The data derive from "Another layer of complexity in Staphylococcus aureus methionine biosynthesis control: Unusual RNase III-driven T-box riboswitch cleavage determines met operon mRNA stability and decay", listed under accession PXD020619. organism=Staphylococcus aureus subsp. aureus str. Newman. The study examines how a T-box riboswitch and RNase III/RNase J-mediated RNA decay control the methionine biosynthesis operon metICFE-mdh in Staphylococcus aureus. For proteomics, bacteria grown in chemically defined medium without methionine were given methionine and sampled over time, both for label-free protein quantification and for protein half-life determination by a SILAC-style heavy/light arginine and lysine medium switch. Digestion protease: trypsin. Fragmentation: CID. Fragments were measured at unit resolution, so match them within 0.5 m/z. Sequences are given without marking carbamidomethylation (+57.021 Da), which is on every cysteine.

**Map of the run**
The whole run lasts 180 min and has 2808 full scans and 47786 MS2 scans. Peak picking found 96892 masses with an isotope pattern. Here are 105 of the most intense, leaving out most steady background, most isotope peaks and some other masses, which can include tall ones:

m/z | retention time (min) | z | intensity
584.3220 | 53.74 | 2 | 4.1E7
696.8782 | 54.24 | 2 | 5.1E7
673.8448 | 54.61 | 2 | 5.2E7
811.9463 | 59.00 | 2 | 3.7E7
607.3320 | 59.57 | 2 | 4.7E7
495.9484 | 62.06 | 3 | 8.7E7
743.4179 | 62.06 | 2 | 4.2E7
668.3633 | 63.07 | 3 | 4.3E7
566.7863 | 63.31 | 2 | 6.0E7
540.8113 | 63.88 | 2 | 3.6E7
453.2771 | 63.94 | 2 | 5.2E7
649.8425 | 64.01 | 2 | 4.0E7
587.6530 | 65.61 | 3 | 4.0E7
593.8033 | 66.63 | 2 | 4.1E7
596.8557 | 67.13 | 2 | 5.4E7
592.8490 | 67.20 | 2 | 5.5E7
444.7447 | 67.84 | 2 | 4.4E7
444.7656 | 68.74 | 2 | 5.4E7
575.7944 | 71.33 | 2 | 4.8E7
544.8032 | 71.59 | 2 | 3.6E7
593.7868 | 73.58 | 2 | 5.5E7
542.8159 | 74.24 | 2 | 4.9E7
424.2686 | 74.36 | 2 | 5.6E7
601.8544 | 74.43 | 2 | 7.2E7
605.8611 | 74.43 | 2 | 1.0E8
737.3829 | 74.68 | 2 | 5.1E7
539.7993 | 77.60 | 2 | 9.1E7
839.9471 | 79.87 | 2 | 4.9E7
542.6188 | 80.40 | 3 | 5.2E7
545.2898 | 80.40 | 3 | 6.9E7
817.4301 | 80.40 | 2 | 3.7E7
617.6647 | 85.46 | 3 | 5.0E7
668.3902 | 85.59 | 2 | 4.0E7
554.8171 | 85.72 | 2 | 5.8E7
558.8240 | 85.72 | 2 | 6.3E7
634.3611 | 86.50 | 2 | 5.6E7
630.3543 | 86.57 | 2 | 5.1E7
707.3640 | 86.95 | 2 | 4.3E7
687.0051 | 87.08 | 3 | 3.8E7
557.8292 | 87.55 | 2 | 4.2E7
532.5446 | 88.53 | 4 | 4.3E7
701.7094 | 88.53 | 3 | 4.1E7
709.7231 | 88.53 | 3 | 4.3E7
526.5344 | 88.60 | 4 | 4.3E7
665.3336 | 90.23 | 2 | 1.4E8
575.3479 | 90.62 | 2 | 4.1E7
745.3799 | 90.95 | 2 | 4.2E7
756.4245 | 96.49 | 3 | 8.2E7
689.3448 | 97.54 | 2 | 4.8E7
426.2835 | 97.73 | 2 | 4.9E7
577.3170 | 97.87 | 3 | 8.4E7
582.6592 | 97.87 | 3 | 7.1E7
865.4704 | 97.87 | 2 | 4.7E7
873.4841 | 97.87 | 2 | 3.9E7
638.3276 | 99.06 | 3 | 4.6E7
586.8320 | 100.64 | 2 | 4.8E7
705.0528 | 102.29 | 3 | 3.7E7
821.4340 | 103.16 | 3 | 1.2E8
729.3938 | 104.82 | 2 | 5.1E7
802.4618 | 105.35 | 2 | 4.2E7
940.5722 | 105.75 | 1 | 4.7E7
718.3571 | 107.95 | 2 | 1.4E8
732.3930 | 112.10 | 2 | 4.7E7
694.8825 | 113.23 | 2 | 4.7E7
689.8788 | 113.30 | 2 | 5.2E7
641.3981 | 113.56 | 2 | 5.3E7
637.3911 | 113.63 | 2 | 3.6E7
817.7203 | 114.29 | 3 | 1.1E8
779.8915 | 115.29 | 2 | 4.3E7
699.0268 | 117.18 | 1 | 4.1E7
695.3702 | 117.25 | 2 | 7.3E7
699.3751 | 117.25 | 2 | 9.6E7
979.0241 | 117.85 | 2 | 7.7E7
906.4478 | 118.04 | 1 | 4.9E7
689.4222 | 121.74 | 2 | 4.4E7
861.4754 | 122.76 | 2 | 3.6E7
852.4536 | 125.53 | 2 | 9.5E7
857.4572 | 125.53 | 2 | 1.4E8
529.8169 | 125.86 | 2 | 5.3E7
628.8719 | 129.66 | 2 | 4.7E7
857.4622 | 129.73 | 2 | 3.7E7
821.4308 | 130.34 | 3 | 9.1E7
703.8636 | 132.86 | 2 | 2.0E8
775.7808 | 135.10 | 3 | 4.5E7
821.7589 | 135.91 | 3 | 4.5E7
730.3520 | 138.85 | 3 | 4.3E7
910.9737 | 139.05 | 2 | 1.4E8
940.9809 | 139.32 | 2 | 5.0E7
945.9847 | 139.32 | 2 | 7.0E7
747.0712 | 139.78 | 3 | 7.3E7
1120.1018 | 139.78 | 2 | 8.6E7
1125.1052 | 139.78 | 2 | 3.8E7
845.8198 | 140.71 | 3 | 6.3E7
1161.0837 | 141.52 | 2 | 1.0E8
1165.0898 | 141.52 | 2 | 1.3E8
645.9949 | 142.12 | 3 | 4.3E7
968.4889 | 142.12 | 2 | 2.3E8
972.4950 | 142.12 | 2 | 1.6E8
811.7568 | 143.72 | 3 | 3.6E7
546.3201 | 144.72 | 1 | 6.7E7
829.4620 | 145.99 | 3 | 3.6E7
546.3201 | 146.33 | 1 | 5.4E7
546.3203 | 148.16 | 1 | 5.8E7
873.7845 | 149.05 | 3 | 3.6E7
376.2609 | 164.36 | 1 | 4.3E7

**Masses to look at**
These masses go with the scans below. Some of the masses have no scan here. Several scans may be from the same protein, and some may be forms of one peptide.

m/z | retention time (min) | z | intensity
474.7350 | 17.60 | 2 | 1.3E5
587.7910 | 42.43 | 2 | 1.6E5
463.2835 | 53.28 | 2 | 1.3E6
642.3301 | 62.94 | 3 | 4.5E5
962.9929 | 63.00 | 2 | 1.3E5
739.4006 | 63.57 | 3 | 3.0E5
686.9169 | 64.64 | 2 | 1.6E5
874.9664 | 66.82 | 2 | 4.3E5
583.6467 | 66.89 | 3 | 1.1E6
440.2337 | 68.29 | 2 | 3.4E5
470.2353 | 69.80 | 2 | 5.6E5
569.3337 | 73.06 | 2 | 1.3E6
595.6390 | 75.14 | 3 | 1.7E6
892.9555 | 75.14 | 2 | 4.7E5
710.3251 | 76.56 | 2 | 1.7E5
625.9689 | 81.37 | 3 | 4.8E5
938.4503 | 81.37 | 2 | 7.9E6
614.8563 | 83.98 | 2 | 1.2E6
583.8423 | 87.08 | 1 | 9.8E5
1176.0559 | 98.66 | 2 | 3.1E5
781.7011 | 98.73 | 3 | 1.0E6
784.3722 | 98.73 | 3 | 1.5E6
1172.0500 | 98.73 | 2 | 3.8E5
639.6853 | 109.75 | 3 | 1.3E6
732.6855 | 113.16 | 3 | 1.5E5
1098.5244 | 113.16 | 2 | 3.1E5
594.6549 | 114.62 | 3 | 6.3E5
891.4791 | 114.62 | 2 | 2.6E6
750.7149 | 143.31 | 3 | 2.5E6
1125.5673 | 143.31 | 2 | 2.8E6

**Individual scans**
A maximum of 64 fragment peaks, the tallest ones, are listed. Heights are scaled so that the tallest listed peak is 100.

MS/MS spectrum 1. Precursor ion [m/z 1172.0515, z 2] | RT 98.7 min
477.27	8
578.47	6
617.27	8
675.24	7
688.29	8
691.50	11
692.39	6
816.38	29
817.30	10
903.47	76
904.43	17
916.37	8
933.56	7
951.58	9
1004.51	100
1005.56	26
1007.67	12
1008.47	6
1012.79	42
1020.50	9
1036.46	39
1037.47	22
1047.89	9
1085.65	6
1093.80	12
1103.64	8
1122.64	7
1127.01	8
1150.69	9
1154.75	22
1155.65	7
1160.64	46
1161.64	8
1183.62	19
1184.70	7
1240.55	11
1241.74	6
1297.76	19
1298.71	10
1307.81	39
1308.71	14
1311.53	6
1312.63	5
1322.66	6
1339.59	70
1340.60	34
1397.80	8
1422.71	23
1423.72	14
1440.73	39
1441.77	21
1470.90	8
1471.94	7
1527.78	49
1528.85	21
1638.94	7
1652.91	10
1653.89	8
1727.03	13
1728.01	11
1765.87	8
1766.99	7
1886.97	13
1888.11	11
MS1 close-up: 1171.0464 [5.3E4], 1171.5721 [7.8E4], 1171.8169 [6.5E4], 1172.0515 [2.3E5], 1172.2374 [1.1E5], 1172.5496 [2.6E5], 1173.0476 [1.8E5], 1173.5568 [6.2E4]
Fragment matches: 477.27 y(4) | 578.47 y(5) +T | 691.50 y(6) +L | 903.47 y(8) +PD | 1004.51 y(9) +T | 1103.64 y(10) +V | 1160.64 y(11) +G | 1307.81 y(12) +F | 1470.90 y(13) +Y | 1527.78 y(14) +G | 1727.03 y(16) +AQ | 1886.97 y(17) +C | 1012.79 y(18) 2+ +H | 1122.64 y(20) 2+ +GY | 617.27 b(5) | 688.29 b(6) +A | 816.38 b(7) +Q | 1036.46 b(9) +GY | 1183.62 b(10) +F | 1240.55 b(11) +G | 1339.59 b(12) +V | 1440.73 b(13) +T | 1765.87 b(16) +PDL | 1085.65 y(10)-H2O | 1638.94 y(15)-NH3 | 1322.66 b(12)-NH3 | 1422.71 b(13)-H2O | 692.39 y(6) iso1 | 817.30 b(7) iso1 | 904.43 y(8) iso1 | 1005.56 y(9) iso1 | 1037.47 b(9) iso1 | 1161.64 y(11) iso1 | 1184.70 b(10) iso1 | 1241.74 b(11) iso1 | 1308.71 y(12) iso1 | 1340.60 b(12) iso1 | 1423.72 b(13)-H2O iso1 | 1441.77 b(13) iso1 | 1471.94 y(13) iso1 | 1528.85 y(14) iso1 | 1728.01 y(16) iso1 | 1766.99 b(16) iso1 | 1888.11 y(17) iso1
Best candidate: VGYHCAQGYFGVTPDLTCLGK - very strong
Protein: Glutamate-1-semialdehyde 2,1-aminomutase 1 (hemL1, A6QHK1)

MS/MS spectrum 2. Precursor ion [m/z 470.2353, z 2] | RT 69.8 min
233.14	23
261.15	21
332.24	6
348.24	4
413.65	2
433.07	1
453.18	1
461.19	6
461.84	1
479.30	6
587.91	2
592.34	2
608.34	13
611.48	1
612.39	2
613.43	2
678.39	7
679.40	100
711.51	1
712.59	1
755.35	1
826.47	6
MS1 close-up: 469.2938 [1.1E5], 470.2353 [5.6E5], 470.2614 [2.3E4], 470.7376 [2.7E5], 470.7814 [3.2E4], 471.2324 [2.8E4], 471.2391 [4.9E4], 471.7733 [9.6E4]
Fragment matches: 348.24 y(2) +YR[Label:13C(6)15N(4)] | 479.30 y(3) +M | 608.34 y(4) +E | 679.40 y(5) +A | 826.47 y(6) +F | 261.15 b(2) +LF | 332.24 b(3) +A | 592.34 b(5) +EM | 755.35 b(6) +Y | 233.14 a(2)
Best candidate: LFAEMYR[Label:13C(6)15N(4)] - very strong
Protein: Glutamate-1-semialdehyde 2,1-aminomutase 1 (hemL1, A6QHK1)

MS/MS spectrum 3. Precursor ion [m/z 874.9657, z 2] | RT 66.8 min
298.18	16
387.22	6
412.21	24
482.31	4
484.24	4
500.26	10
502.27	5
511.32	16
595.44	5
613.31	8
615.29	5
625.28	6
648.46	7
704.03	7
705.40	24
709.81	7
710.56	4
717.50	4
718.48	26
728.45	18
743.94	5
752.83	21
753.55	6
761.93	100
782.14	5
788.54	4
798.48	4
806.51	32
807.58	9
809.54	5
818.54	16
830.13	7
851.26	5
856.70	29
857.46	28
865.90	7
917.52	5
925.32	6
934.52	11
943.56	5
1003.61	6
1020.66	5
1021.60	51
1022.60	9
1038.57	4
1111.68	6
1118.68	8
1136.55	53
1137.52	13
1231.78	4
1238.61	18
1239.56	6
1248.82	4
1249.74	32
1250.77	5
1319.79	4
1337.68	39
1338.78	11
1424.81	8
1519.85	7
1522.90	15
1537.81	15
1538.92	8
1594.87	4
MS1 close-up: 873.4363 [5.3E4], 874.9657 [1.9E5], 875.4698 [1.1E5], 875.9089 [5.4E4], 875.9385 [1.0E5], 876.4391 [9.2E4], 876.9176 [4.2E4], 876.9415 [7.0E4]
Fragment matches: 412.21 y(4) | 511.32 y(5) +V | 648.46 y(6) +H | 705.40 y(7) +G | 806.51 y(8) +T | 934.52 y(9) +Q | 1021.60 y(10) +S | 1136.55 y(11) +D | 1249.74 y(12) +L | 625.28 y(12) 2+ | 718.48 y(14) 2+ +GE | 1522.90 y(15) +S | 761.93 y(15) 2+ | 818.54 y(16) 2+ +L | 500.26 b(5) | 613.31 b(6) +L | 728.45 b(7) +D | 943.56 b(9) +SQ | 1238.61 b(12) +TGH | 1337.68 b(13) +V | 1424.81 b(14) +S | 1537.81 b(15) +L | 1594.87 b(16) +G | 788.54 y(8)-H2O | 917.52 y(9)-NH3 | 1003.61 y(10)-H2O | 502.27 y(10)-H2O 2+ | 1118.68 y(11)-H2O | 1231.78 y(12)-H2O | 752.83 y(15)-H2O 2+ | 482.31 b(5)-H2O | 595.44 b(6)-H2O | 1319.79 b(13)-H2O | 1519.85 b(15)-H2O | 865.90 prec-H2O 2+ | 807.58 y(8) iso1 | 1022.60 y(10) iso1 | 1137.52 y(11) iso1 | 1239.56 b(12) iso1 | 1250.77 y(12) iso1 | 1338.78 b(13) iso1 | 1538.92 b(15) iso1
Best candidate: ILSGELDSQTGHVSLGK[Label:13C(6)15N(2)] - very strong
Protein: ABC transporter ATP-binding protein (NWMN_1303, A0A0H3KCP0)

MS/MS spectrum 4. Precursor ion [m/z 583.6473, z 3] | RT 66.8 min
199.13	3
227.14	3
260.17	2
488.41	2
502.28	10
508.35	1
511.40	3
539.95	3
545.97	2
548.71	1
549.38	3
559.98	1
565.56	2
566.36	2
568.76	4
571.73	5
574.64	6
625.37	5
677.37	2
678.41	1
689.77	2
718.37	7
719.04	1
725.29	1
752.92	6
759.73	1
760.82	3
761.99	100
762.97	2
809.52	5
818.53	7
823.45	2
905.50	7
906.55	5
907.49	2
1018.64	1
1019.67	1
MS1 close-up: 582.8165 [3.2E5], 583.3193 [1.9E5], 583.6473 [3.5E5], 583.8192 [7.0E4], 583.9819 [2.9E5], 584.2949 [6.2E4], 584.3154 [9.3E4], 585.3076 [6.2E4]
Same neutral mass as scan 3, in a different charge state and at about the same time. Recurring here: scan 3's y(12) 2+, y(14) 2+, y(15) 2+ and y(16) 2+.
Fragment matches: 568.76 y(11) 2+ | 625.37 y(12) 2+ +L | 718.37 y(14) 2+ +GE | 761.99 y(15) 2+ +S | 818.53 y(16) 2+ +L | 227.14 b(2) +IL | 752.92 y(15)-H2O 2+ | 809.52 y(16)-H2O 2+ | 199.13 a(2) | 502.28 y(10)-H2O 2+ or y(15)-H2O 3+
Best candidate: ILSGELDSQTGHVSLGK[Label:13C(6)15N(2)] - strong
Protein: ABC transporter ATP-binding protein (NWMN_1303, A0A0H3KCP0)

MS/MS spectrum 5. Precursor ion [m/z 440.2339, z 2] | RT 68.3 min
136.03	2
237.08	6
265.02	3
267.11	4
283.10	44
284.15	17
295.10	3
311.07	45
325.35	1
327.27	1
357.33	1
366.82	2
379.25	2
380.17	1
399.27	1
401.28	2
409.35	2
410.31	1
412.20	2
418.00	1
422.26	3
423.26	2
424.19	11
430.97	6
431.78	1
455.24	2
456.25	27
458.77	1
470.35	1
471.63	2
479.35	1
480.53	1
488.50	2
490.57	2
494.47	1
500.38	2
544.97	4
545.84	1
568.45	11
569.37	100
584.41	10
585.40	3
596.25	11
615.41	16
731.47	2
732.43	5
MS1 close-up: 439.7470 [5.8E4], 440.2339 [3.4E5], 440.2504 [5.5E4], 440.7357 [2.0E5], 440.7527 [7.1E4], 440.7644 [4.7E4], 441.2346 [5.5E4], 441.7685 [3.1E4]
Fragment matches: 284.15 y(2) +VR[Label:13C(6)15N(4)] | 456.25 y(4) +GD | 569.37 y(5) +I | 732.43 y(6) +Y | 311.07 b(2) +FY | 424.19 b(3) +I | 596.25 b(5) +GD | 267.11 y(2)-NH3 | 283.10 a(2) | 136.03 Imm-Y
Best candidate: FYIGDVR[Label:13C(6)15N(4)] - very strong
Protein: UDP-glucose 4-epimerase (capE, A0A0H3K6B9)

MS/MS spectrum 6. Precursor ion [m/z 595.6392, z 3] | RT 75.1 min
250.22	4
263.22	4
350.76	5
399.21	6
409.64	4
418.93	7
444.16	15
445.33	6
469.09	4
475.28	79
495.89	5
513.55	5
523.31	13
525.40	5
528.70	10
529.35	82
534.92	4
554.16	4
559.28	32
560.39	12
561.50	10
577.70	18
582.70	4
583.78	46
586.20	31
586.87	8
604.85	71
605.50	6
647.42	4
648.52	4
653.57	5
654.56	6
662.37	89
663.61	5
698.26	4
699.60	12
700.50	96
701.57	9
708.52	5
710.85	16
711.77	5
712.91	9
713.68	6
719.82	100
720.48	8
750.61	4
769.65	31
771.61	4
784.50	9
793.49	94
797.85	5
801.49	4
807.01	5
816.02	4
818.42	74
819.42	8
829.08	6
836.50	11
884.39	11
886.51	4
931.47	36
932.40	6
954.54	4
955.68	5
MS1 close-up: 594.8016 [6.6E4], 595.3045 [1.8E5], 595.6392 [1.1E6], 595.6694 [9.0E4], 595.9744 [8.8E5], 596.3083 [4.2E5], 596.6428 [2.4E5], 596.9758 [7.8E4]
Fragment matches: 700.50 y(6) | 604.85 y(11) 2+ | 662.37 y(12) 2+ +D | 719.82 y(13) 2+ +D | 793.49 y(14) 2+ +F | 529.35 y(14) 3+ | 829.08 y(15) 2+ +A | 816.02 b(15) 2+ | 784.50 y(14)-H2O 2+ | 444.16 b(4)-H2O | 559.28 b(5)-H2O | 647.42 b(6)-NH3 | 475.28 b(9) 2+ or y(8) 2+ | 836.50 b(8) or y(7) | 560.39 b(5)-H2O iso1 | 701.57 y(6) iso1
Best candidate: QAFDDSGDLK[Label:13C(6)15N(2)]PYTIAK[Label:13C(6)15N(2)] - very strong
Protein: Uncharacterized protein (NWMN_2048, A0A0H3KI18)

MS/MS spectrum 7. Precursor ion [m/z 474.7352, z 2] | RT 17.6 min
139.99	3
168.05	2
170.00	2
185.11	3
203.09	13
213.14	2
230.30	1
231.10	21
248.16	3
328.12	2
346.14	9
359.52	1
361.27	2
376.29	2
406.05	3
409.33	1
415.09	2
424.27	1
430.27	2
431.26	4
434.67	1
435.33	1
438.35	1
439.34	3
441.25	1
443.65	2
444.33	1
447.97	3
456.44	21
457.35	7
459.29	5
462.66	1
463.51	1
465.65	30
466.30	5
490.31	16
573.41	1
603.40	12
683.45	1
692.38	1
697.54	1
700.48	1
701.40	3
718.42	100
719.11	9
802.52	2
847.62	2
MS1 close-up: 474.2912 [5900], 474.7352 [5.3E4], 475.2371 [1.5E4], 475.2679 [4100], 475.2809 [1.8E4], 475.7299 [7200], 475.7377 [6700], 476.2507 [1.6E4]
Fragment matches: 248.16 y(2) +TK | 376.29 y(3) +Q | 490.31 y(4) +N | 603.40 y(5) +I | 718.42 y(6) +D | 231.10 b(2) +TE | 346.14 b(3) +D | 459.29 b(4) +I | 203.09 a(2) | 431.26 a(4) | 465.65 prec-H2O 2+
Best candidate: TEDINQTK - very strong
Protein: Uncharacterized protein (NCTC10702_01634, A0A380EGC0)

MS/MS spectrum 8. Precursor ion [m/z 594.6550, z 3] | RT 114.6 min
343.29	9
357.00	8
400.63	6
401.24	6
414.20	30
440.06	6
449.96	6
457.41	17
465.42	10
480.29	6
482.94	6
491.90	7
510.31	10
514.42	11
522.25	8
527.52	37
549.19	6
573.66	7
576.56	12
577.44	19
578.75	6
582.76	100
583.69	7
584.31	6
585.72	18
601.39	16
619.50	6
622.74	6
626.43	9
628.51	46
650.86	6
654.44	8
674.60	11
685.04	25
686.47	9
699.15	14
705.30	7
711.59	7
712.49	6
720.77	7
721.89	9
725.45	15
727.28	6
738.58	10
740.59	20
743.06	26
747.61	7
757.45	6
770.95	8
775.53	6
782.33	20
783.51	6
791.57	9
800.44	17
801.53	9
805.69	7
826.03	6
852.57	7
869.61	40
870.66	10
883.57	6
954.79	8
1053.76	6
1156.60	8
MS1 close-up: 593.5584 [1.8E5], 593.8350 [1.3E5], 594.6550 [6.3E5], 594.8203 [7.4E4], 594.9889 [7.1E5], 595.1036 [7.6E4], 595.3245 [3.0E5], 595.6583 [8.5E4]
Fragment matches: 343.29 y(3) +TSK[Label:13C(6)15N(2)] | 414.20 y(4) +A | 626.43 y(6) +VL | 740.59 y(7) +N | 869.61 y(8) +E | 491.90 y(9) 2+ +I | 1053.76 y(10) +A | 747.61 y(14) 2+ | 601.39 b(6) | 800.44 b(8) +QA | 457.41 b(9) 2+ +I | 1156.60 b(11) +EN | 628.51 b(12) 2+ +V | 685.04 b(13) 2+ +L | 510.31 y(5)-NH3 | 674.60 y(13)-H2O 2+ | 738.58 y(14)-H2O 2+ | 584.31 b(6)-NH3 | 527.52 y(5) or y(10) 2+ | 801.53 b(8) iso1 | 870.66 y(8) iso1
Best candidate: SNSQAIQAIENVLATSK[Label:13C(6)15N(2)] - very strong
Protein: Pyridoxamine 5'-phosphate oxidase N-terminal domain-containing protein (NWMN_2282, A0A0H3KET0)

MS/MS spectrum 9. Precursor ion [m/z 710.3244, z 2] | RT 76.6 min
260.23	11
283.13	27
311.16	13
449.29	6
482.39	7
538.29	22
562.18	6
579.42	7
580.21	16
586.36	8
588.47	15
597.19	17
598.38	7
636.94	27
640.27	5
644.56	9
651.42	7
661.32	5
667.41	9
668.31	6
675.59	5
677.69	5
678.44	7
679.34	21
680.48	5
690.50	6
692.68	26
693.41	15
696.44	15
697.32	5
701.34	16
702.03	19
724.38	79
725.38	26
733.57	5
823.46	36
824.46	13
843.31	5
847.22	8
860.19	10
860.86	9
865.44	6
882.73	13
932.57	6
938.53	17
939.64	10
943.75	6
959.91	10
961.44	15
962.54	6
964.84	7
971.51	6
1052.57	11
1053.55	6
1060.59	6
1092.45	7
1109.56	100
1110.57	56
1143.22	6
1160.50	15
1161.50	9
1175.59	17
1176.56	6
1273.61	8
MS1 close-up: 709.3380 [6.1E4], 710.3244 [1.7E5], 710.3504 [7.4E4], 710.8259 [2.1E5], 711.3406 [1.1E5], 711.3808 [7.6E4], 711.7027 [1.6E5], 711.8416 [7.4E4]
Fragment matches: 260.23 y(2) +IK | 538.29 y(4) +YD | 667.41 y(5) +E | 724.38 y(6) +G | 823.46 y(7) +V | 938.53 y(8) +D | 1052.57 y(9) +N | 1109.56 y(10) +G | 636.94 y(11) 2+ +Y | 311.16 b(2) +FY | 597.19 b(5) +GND | 696.44 b(6) +V | 1160.50 b(10) | 1273.61 b(11) +I | 1092.45 y(10)-NH3 | 580.21 b(5)-NH3 | 678.44 b(6)-H2O | 679.34 b(6)-NH3 | 865.44 b(8)-NH3 | 283.13 a(2) | 701.34 prec-H2O 2+ | 598.38 b(5) iso1 | 680.48 b(6)-NH3 iso1 | 697.32 b(6) iso1 | 725.38 y(6) iso1 | 824.46 y(7) iso1 | 939.64 y(8) iso1 | 1053.55 y(9) iso1 | 1110.57 y(10) iso1 | 1161.50 b(10) iso1
Best candidate: FYGNDVGEYDIK - very strong
Protein: Uncharacterized protein (NWMN_1271, A0A0H3KGA2)

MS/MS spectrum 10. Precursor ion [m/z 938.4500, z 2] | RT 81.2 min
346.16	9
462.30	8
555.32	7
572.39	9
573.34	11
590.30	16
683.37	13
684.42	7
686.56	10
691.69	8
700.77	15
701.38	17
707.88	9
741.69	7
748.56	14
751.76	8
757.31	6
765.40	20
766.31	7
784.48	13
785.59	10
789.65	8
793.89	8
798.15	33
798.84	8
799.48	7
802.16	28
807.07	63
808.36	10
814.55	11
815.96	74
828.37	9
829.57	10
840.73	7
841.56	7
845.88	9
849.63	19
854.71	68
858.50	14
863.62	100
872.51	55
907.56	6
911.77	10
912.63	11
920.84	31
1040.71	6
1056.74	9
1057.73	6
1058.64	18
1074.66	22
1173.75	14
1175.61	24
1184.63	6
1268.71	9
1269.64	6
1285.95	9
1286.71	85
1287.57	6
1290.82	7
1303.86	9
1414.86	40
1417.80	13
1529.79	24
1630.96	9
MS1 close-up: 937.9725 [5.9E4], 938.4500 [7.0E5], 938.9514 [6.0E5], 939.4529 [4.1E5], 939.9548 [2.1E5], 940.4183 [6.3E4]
Compared with scan 7, the neutral mass is about 927.43 Da heavier. Shared peaks include that scan's b(3). Shifted by that mass: scan 7's y(2) to 1175.61 (y(10) here), y(3) to 1303.86 (y(11) here), y(4) to 1417.80 (y(12) here).
Fragment matches: 462.30 y(4) | 590.30 y(5) +Q | 1074.66 y(9) | 1175.61 y(10) +T | 1303.86 y(11) +Q | 1417.80 y(12) +N | 346.16 b(3) +TED | 573.34 b(5) +IN | 701.38 b(6) +Q | 1058.64 b(9) +TKQ | 1173.75 b(10) +D | 1286.71 b(11) +I | 1414.86 b(12) +Q | 707.88 b(12) 2+ | 1529.79 b(13) +D | 765.40 b(13) 2+ | 1630.96 b(14) +T | 815.96 b(14) 2+ | 872.51 b(15) 2+ +L | 572.39 y(5)-H2O | 814.55 y(14)-H2O 2+ | 555.32 b(5)-H2O | 683.37 b(6)-H2O | 784.48 b(7)-H2O | 1040.71 b(9)-H2O | 1268.71 b(11)-H2O | 807.07 b(14)-H2O 2+ | 863.62 b(15)-H2O 2+ | 1287.57 b(11) iso1
Best candidate: TEDINQTKQDIQDTLN - very strong
Protein: Uncharacterized protein (NCTC10702_01634, A0A380EGC0)

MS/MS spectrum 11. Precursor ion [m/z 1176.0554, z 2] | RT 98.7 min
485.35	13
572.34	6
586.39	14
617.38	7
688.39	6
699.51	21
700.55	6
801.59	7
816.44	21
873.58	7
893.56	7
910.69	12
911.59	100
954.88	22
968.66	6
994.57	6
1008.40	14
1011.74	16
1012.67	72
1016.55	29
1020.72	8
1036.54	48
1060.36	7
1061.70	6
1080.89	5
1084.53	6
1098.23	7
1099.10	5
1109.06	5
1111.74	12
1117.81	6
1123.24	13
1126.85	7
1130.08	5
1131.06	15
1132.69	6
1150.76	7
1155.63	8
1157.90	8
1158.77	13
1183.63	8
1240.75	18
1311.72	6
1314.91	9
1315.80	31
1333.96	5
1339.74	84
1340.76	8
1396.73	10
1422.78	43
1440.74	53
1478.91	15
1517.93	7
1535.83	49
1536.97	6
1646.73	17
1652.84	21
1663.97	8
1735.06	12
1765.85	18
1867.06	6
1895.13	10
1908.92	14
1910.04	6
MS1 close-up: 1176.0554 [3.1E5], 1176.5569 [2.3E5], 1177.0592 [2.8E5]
Relative to scan 1, this peptide measures about 8.01 Da heavier. Shared peaks include scan 1's b(6), b(7), b(9), b(10), b(11), b(12), b(13) and b(16). Shifted by that mass: that scan's y(4) to 485.35, y(5) to 586.39, y(6) to 699.51, y(8) to 911.59, y(9) to 1012.67.
Fragment matches: 485.35 y(4) | 586.39 y(5) +T | 699.51 y(6) +L | 911.59 y(8) +PD | 1012.67 y(9) +T | 1111.74 y(10) +V | 1315.80 y(12) +FG | 1478.91 y(13) +Y | 1535.83 y(14) +G | 1663.97 y(15) +Q | 1735.06 y(16) +A | 1895.13 y(17) +C | 1016.55 y(18) 2+ +H | 1098.23 y(19) 2+ +Y | 1126.85 y(20) 2+ +G | 617.38 b(5) | 688.39 b(6) +A | 816.44 b(7) +Q | 873.58 b(8) +G | 1036.54 b(9) +Y | 1183.63 b(10) +F | 1240.75 b(11) +G | 1339.74 b(12) +V | 1440.74 b(13) +T | 1652.84 b(15) +PD | 1765.85 b(16) +L | 1867.06 b(17) +T | 893.56 y(8)-H2O | 994.57 y(9)-H2O | 1150.76 y(11)-H2O | 1517.93 y(14)-H2O | 1117.81 y(20)-H2O 2+ | 1422.78 b(13)-H2O | 1155.63 a(10) | 1311.72 a(12) | 700.55 y(6) iso1 | 1340.76 b(12) iso1 | 1536.97 y(14) iso1
Best candidate: VGYHCAQGYFGVTPDLTCLGK[Label:13C(6)15N(2)] - very strong
Protein: Glutamate-1-semialdehyde 2,1-aminomutase 1 (hemL1, A6QHK1)

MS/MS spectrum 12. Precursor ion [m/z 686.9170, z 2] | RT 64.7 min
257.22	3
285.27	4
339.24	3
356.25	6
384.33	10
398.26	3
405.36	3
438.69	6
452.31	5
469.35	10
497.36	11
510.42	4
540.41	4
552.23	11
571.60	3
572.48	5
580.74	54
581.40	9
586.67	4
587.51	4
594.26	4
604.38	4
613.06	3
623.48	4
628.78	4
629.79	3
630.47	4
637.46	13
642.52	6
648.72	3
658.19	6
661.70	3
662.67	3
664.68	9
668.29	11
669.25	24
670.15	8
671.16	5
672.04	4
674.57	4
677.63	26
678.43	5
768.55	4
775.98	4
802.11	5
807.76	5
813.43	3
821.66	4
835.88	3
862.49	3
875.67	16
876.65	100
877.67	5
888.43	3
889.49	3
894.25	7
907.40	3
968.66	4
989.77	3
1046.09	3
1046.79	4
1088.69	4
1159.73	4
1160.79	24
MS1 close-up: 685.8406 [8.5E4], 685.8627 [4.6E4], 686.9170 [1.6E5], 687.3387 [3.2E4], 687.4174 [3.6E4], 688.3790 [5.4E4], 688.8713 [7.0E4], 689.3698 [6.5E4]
Fragment matches: 405.36 y(4) | 623.48 y(6) +AF | 876.65 y(9) +PVG | 989.77 y(10) +L | 1046.79 y(11) +G | 1160.79 y(13) +GG | 580.74 y(13) 2+ | 637.46 y(14) 2+ +I | 384.33 b(5) | 497.36 b(6) +L | 821.66 b(10) | 968.66 b(11) +F | 356.25 a(5) | 469.35 a(6) | 877.67 y(9) iso1
Best candidate: VIGGGLPVGAFGGK[Label:13C(6)15N(2)]K[Label:13C(6)15N(2)] - very strong
Protein: Glutamate-1-semialdehyde 2,1-aminomutase 1 (hemL1, A6QHK1)

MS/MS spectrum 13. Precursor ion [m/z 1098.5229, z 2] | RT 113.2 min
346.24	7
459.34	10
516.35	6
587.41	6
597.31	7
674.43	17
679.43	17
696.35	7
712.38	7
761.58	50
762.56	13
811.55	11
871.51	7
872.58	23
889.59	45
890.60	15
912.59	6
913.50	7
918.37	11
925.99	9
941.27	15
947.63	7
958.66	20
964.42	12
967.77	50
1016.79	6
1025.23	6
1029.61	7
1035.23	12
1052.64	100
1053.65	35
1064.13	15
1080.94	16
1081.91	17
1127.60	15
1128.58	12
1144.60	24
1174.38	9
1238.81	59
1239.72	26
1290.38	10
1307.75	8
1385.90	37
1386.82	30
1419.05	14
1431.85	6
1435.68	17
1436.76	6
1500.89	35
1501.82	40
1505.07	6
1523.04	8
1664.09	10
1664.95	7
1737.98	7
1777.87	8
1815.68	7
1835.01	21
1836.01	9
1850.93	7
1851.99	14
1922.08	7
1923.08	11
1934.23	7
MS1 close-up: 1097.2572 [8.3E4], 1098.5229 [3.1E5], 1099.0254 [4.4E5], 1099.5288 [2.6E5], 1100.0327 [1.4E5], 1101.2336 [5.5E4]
Fragment matches: 346.24 y(3) +AQK | 459.34 y(4) +L | 587.41 y(5) +Q | 674.43 y(6) +S | 761.58 y(7) +S | 889.59 y(8) +Q | 1052.64 y(9) +Y | 1238.81 y(10) +W | 1385.90 y(11) +F | 1500.89 y(12) +D | 1664.09 y(13) +Y | 1777.87 y(14) +N | 1835.01 y(15) +G | 918.37 y(15) 2+ | 1934.23 y(16) +V | 967.77 y(16) 2+ | 696.35 b(6) | 811.55 b(7) +D | 958.66 b(8) +F | 1144.60 b(9) +W | 1307.75 b(10) +Y | 1435.68 b(11) +Q | 1737.98 b(14) +SSQ | 1850.93 b(15) +L | 1922.08 b(16) +A | 871.51 y(8)-H2O | 872.58 y(8)-NH3 | 516.35 b(5)-NH3 | 679.43 b(6)-NH3 | 1127.60 b(9)-NH3 | 762.56 y(7) iso1 | 890.60 y(8) iso1 | 1053.65 y(9) iso1 | 1128.58 b(9)-NH3 iso1 | 1239.72 y(10) iso1 | 1386.82 y(11) iso1 | 1436.76 b(11) iso1 | 1501.82 y(12) iso1 | 1664.95 y(13) iso1 | 1836.01 y(15) iso1
Best candidate: VYVGNYDFWYQSSQLAQK - very strong
Protein: ABC transporter ATP-binding protein (NWMN_1303, A0A0H3KCP0)

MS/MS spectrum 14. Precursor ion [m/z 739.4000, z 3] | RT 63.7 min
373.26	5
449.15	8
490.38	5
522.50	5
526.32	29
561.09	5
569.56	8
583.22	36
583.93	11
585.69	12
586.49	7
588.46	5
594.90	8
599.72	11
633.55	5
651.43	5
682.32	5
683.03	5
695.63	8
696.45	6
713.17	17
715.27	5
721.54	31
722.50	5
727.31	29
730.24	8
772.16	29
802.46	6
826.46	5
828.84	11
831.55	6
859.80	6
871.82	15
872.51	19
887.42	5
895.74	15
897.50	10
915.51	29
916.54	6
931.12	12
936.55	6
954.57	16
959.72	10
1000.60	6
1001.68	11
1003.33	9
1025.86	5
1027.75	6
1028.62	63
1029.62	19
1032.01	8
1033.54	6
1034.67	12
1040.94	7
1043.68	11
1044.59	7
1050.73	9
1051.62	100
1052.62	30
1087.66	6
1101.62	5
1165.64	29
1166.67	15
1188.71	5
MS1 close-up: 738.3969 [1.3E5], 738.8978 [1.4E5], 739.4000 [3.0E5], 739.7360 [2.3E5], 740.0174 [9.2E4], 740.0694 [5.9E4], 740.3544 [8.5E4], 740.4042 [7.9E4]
Fragment matches: 826.46 y(9) | 897.50 y(10) +A | 954.57 y(11) +G | 1051.62 y(12) +P | 526.32 y(12) 2+ | 1188.71 y(13) +H | 594.90 y(13) 2+ | 802.46 b(7) | 915.51 b(8) +I | 1028.62 b(9) +L | 1165.64 b(10) +H | 583.22 b(10) 2+ | 895.74 b(17) 2+ | 931.12 b(18) 2+ +A | 959.72 b(19) 2+ +G | 1003.33 b(20) 2+ +S | 936.55 y(11)-H2O | 1033.54 y(12)-H2O | 1000.60 a(9) | 916.54 b(8) iso1 | 1029.62 b(9) iso1 | 1052.62 y(12) iso1 | 1166.67 b(10) iso1
Best candidate: R[Label:13C(6)15N(4)]SGLNYTILHPGALTNAAGSGK[Label:13C(6)15N(2)] - very strong
Protein: Uncharacterized protein (NWMN_2048, A0A0H3KI18)

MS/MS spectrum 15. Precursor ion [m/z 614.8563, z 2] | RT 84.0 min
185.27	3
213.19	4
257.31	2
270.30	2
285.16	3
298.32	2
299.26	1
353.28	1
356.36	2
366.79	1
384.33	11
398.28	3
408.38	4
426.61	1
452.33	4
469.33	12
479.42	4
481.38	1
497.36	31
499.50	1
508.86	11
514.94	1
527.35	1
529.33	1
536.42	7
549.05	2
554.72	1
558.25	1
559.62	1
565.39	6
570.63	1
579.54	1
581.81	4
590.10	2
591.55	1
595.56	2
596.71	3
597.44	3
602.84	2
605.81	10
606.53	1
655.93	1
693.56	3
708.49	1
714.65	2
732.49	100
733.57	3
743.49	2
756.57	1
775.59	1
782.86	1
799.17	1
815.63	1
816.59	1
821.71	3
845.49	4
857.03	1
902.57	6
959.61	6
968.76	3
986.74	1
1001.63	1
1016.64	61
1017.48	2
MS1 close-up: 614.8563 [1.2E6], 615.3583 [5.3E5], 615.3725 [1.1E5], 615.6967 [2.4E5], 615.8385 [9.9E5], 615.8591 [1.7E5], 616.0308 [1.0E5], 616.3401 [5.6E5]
Relative to scan 12, the neutral mass is about 144.12 Da lighter. The peaks in common include scan 12's b(5), b(6), b(10) and b(11). Shifted by that mass, divided by the ion's charge: that scan's y(9) to 732.49 (y(8) here), y(10) to 845.49 (y(9) here), y(11) to 902.57 (y(10) here), y(13) to 1016.64 (y(12) here), y(13) 2+ to 508.86 (y(12) 2+ here).
Fragment matches: 408.38 y(4) | 536.42 y(6) +GA | 732.49 y(8) +PV | 845.49 y(9) +L | 902.57 y(10) +G | 959.61 y(11) +G | 1016.64 y(12) +G | 508.86 y(12) 2+ | 565.39 y(13) 2+ +I | 213.19 b(2) +VI | 384.33 b(5) +GGG | 497.36 b(6) +L | 693.56 b(8) +PV | 821.71 b(10) +GA | 968.76 b(11) +F | 185.27 a(2) | 356.36 a(5) | 469.33 a(6) | 605.81 prec-H2O 2+ | 733.57 y(8) iso1 | 1017.48 y(12) iso1
Best candidate: VIGGGLPVGAFGGK - very strong
Protein: Glutamate-1-semialdehyde 2,1-aminomutase 1 (hemL1, A6QHK1)

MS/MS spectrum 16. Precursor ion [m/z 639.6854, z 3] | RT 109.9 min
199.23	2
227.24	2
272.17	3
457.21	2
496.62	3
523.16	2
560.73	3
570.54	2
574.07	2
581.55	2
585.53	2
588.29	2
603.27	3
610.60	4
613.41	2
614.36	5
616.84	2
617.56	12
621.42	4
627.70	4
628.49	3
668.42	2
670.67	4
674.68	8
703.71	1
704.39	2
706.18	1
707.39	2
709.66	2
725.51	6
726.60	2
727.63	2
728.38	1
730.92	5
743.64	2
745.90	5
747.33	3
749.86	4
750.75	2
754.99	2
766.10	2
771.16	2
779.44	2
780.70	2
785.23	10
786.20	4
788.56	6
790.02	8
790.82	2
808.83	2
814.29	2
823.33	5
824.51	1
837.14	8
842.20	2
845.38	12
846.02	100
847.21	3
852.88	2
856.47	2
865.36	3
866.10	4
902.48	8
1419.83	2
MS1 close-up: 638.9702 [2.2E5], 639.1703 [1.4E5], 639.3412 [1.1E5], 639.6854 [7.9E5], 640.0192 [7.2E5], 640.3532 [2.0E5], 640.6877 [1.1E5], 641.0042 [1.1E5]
Fragment matches: 272.17 y(2) +SR[Label:13C(6)15N(4)] | 614.36 y(5) +NLD | 560.73 y(9) 2+ | 617.56 y(10) 2+ +L | 674.68 y(11) 2+ +N | 730.92 y(12) 2+ +I | 788.56 y(13) 2+ +D | 846.02 y(14) 2+ +D | 902.48 y(15) 2+ +I | 766.10 b(13) 2+ | 823.33 b(14) 2+ +D | 837.14 y(14)-H2O 2+ | 199.23 a(2)
Best candidate: LIDDINLQK[Label:13C(6)15N(2)]LENLDSR[Label:13C(6)15N(4)] - very strong
Protein: Uncharacterized protein (NWMN_1374, A0A0H3KCT4)

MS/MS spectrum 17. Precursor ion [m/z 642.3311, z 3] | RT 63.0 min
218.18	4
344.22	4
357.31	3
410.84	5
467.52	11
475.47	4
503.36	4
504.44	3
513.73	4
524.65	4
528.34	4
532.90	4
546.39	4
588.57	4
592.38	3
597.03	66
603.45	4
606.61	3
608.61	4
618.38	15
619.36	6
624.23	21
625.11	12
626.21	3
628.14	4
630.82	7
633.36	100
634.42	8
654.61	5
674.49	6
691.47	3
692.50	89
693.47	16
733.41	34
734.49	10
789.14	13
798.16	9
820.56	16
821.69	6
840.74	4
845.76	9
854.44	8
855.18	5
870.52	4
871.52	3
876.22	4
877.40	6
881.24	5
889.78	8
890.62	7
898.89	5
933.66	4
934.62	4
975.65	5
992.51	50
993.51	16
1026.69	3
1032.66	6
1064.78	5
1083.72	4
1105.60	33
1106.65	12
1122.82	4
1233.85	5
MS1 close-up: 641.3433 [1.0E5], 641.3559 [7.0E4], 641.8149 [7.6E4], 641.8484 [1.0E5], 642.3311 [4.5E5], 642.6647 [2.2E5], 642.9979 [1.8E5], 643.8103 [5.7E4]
Fragment matches: 218.18 y(2) +AK | 692.50 y(6) | 820.56 y(7) +K | 933.66 y(8) +L | 467.52 y(8) 2+ | 597.03 y(11) 2+ +SGD | 654.61 y(12) 2+ +D | 503.36 b(4) | 618.38 b(5) +D | 733.41 b(6) +D | 877.40 b(8) +SG | 992.51 b(9) +D | 1105.60 b(10) +L | 798.16 b(14) 2+ | 854.44 b(15) 2+ +I | 674.49 y(6)-H2O | 789.14 b(14)-H2O 2+ | 845.76 b(15)-H2O 2+ | 619.36 b(5) iso1 | 693.47 y(6) iso1 | 734.49 b(6) iso1 | 821.69 y(7) iso1 | 993.51 b(9) iso1 | 1106.65 b(10) iso1
Best candidate: RQAFDDSGDLKPYTIAK - very strong
Protein: Uncharacterized protein (NWMN_2048, A0A0H3KI18)

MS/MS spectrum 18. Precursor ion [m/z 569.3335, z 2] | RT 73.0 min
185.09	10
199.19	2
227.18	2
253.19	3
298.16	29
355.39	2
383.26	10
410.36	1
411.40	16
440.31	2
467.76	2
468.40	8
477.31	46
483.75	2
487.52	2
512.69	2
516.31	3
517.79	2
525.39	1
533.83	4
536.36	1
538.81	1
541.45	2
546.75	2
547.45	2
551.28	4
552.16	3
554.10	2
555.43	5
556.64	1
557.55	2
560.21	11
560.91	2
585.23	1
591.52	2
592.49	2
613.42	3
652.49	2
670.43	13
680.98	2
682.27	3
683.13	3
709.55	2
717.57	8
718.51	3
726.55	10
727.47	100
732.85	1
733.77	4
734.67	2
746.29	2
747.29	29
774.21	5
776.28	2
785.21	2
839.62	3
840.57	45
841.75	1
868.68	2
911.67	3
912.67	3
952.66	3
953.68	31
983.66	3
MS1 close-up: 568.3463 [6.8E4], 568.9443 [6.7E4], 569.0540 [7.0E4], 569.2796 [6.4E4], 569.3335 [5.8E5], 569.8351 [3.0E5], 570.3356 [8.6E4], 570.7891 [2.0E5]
Fragment matches: 727.47 y(7) | 840.57 y(8) +I | 953.68 y(9) +L | 477.31 y(9) 2+ | 533.83 y(10) 2+ +I | 185.09 b(2) +AI | 298.16 b(3) +L | 411.40 b(4) +I | 912.67 b(9) | 983.66 b(10) +A | 709.55 y(7)-H2O | 383.26 a(4) | 468.40 y(4) or b(5) | 670.43 y(6) or b(7) | 560.21 prec-H2O 2+ | 841.75 y(8) iso1
Best candidate: AILIGDSEIAK[Label:13C(6)15N(2)] - very strong
Protein: ABC transporter ATP-binding protein (NWMN_1303, A0A0H3KCP0)

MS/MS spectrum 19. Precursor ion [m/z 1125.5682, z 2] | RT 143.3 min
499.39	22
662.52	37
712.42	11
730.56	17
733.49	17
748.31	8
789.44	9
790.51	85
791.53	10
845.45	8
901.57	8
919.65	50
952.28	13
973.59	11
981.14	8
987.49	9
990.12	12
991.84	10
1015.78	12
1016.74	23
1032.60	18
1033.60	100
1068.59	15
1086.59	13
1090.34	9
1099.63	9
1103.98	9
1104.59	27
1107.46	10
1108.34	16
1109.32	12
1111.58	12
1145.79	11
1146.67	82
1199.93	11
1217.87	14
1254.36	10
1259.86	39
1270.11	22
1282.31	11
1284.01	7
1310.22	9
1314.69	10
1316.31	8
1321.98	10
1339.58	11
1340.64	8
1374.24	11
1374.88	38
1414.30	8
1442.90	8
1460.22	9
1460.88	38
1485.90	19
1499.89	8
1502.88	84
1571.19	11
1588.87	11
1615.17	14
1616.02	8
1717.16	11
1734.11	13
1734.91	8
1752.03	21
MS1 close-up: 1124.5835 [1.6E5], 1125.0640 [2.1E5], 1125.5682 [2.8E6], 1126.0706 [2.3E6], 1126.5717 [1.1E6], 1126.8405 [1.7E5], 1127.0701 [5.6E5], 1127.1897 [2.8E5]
Fragment matches: 499.39 y(4) | 662.52 y(5) +Y | 733.49 y(6) +A | 790.51 y(7) +G | 919.65 y(8) +E | 1033.60 y(9) +N | 1146.67 y(10) +L | 1259.86 y(11) +I | 1374.88 y(12) +D | 1502.88 y(13) +Q | 990.12 y(17) 2+ | 1104.59 b(10) | 1217.87 b(11) +L | 1460.88 b(13) +NE | 1588.87 b(15) +GA | 1752.03 b(16) +Y | 901.57 y(8)-H2O | 1485.90 y(13)-NH3 | 730.56 b(7)-H2O | 973.59 b(9)-H2O | 1086.59 b(10)-H2O | 1442.90 b(13)-H2O | 1499.89 b(14)-H2O | 791.53 y(7) iso1
Best candidate: SLAFDTIQDILNEGAYSNLR[Label:13C(6)15N(4)] - very strong
Protein: Methionyl-tRNA formyltransferase (fmt, A0A380DYN4)

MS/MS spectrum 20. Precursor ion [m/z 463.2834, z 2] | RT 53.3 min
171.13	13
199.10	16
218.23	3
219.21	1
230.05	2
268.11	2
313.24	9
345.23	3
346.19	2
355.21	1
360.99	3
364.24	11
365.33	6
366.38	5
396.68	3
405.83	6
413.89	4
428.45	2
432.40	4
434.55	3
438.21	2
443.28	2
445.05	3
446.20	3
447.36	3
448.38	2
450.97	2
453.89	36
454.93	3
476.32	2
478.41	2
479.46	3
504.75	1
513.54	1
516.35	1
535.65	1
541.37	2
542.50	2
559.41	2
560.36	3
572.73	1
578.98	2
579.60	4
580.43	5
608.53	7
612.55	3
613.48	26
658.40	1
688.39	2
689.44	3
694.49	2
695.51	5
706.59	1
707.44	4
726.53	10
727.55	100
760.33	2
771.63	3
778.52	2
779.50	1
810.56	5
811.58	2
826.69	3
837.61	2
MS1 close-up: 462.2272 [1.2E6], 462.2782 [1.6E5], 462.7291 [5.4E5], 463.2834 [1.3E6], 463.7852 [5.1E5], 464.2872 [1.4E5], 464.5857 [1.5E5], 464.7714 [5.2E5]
Fragment matches: 613.48 y(5) | 727.55 y(6) +N | 364.24 y(6) 2+ | 826.69 y(7) +V | 199.10 b(2) +VV | 313.24 b(3) +N | 771.63 b(7) | 171.13 a(2) | 453.89 prec-H2O 2+
Best candidate: VVNPTFIK[Label:13C(6)15N(2)] - very strong
Protein: 4-amino-4-deoxychorismate lyase (pabC, A0A0H3KBG6)

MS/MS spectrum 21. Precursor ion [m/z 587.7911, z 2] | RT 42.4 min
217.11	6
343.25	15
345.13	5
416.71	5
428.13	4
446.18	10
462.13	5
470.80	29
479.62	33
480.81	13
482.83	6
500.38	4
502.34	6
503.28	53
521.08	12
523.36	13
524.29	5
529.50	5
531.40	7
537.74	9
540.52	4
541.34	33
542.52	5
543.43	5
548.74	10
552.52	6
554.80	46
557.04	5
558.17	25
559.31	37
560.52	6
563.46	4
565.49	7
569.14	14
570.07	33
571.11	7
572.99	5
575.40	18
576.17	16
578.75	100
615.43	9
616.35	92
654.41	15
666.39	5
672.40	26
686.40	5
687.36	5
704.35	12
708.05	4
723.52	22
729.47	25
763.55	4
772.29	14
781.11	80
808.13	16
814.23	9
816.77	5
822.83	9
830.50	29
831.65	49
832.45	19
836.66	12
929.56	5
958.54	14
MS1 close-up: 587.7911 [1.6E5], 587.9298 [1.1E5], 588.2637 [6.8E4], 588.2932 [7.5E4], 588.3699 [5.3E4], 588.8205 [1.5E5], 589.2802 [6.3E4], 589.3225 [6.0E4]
Fragment matches: 343.25 y(3) +GTR[Label:13C(6)15N(4)] | 503.28 y(4) +C | 616.35 y(5) +I | 729.47 y(6) +L | 830.50 y(7) +T | 958.54 y(8) +Q | 479.62 y(8) 2+ | 217.11 b(2) +SE | 345.13 b(3) +Q | 446.18 b(4) +T | 559.31 b(5) +L | 672.40 b(6) +I | 832.45 b(7) +C | 470.80 y(8)-H2O 2+ | 428.13 b(4)-H2O | 541.34 b(5)-H2O | 654.41 b(6)-H2O | 531.40 a(5) | 578.75 prec-H2O 2+ | 542.52 b(5)-H2O iso1
Best candidate: SEQTLICGTR[Label:13C(6)15N(4)] - very strong
Protein: UDP-glucose 4-epimerase (capE, A0A0H3K6B9)

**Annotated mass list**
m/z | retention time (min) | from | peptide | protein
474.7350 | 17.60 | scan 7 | TEDINQTK | Uncharacterized protein (A0A380EGC0)
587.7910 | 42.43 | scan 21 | SEQTLICGTR[Label:13C(6)15N(4)] | capE
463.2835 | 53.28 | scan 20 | VVNPTFIK[Label:13C(6)15N(2)] | pabC
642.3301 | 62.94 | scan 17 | RQAFDDSGDLKPYTIAK | Uncharacterized protein (A0A0H3KI18)
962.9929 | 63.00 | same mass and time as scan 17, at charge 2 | RQAFDDSGDLKPYTIAK | Uncharacterized protein (A0A0H3KI18)
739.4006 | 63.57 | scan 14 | R[Label:13C(6)15N(4)]SGLNYTILHPGALTNAAGSGK[Label:13C(6)15N(2)] | Uncharacterized protein (A0A0H3KI18)
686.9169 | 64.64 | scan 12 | VIGGGLPVGAFGGK[Label:13C(6)15N(2)]K[Label:13C(6)15N(2)] | hemL1
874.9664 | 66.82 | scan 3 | ILSGELDSQTGHVSLGK[Label:13C(6)15N(2)] | ABC transporter ATP-binding protein (A0A0H3KCP0)
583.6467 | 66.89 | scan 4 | ILSGELDSQTGHVSLGK[Label:13C(6)15N(2)] | ABC transporter ATP-binding protein (A0A0H3KCP0)
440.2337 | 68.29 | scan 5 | FYIGDVR[Label:13C(6)15N(4)] | capE
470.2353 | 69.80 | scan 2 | LFAEMYR[Label:13C(6)15N(4)] | hemL1
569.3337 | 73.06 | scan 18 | AILIGDSEIAK[Label:13C(6)15N(2)] | ABC transporter ATP-binding protein (A0A0H3KCP0)
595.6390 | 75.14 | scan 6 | QAFDDSGDLK[Label:13C(6)15N(2)]PYTIAK[Label:13C(6)15N(2)] | Uncharacterized protein (A0A0H3KI18)
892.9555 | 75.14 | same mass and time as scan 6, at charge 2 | QAFDDSGDLK[Label:13C(6)15N(2)]PYTIAK[Label:13C(6)15N(2)] | Uncharacterized protein (A0A0H3KI18)
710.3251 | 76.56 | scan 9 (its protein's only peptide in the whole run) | FYGNDVGEYDIK | Uncharacterized protein (A0A0H3KGA2) (rests on one peptide)
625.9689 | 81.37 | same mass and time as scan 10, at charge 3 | TEDINQTKQDIQDTLN | Uncharacterized protein (A0A380EGC0)
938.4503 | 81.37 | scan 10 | TEDINQTKQDIQDTLN | Uncharacterized protein (A0A380EGC0)
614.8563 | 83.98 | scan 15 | VIGGGLPVGAFGGK | hemL1
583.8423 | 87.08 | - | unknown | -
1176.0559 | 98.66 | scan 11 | VGYHCAQGYFGVTPDLTCLGK[Label:13C(6)15N(2)] | hemL1
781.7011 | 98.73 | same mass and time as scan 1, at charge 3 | VGYHCAQGYFGVTPDLTCLGK | hemL1
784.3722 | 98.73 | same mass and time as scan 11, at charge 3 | VGYHCAQGYFGVTPDLTCLGK[Label:13C(6)15N(2)] | hemL1
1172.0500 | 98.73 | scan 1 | VGYHCAQGYFGVTPDLTCLGK | hemL1
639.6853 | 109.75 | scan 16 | LIDDINLQK[Label:13C(6)15N(2)]LENLDSR[Label:13C(6)15N(4)] | Uncharacterized protein (A0A0H3KCT4)
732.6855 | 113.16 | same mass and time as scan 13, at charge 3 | VYVGNYDFWYQSSQLAQK | ABC transporter ATP-binding protein (A0A0H3KCP0)
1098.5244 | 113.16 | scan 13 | VYVGNYDFWYQSSQLAQK | ABC transporter ATP-binding protein (A0A0H3KCP0)
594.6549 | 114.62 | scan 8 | SNSQAIQAIENVLATSK[Label:13C(6)15N(2)] | Pyridoxamine 5'-phosphate oxidase N-terminal domain-containing protein (A0A0H3KET0)
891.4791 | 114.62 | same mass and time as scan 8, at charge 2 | SNSQAIQAIENVLATSK[Label:13C(6)15N(2)] | Pyridoxamine 5'-phosphate oxidase N-terminal domain-containing protein (A0A0H3KET0)
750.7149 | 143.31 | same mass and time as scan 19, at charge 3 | SLAFDTIQDILNEGAYSNLR[Label:13C(6)15N(4)] | fmt
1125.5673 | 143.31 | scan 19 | SLAFDTIQDILNEGAYSNLR[Label:13C(6)15N(4)] | fmt

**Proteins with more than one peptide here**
- Scans 1, 2, 11, 12 and 15: 4 peptides of Glutamate-1-semialdehyde 2,1-aminomutase 1 (hemL1, A6QHK1). These scans cover residues 247-282 and 378-384 of its 428 residues.
- Scans 3, 4, 13 and 18: 3 peptides of ABC transporter ATP-binding protein (NWMN_1303, A0A0H3KCP0). These scans cover residues 46-62, 232-249 and 348-358 of its 533 residues.
- Scans 5 and 21: 2 peptides of UDP-glucose 4-epimerase (capE, A0A0H3K6B9). These scans cover residues 56-62 and 154-163 of its 342 residues.
- Scans 6, 14 and 17: 3 peptides of Uncharacterized protein (NWMN_2048, A0A0H3KI18). These scans cover residues 118-134 and 143-164 of its 221 residues.
- Scans 7 and 10: 2 peptides of Uncharacterized protein (NCTC10702_01634, A0A380EGC0). These scans cover residues 29-44 of its 44 residues.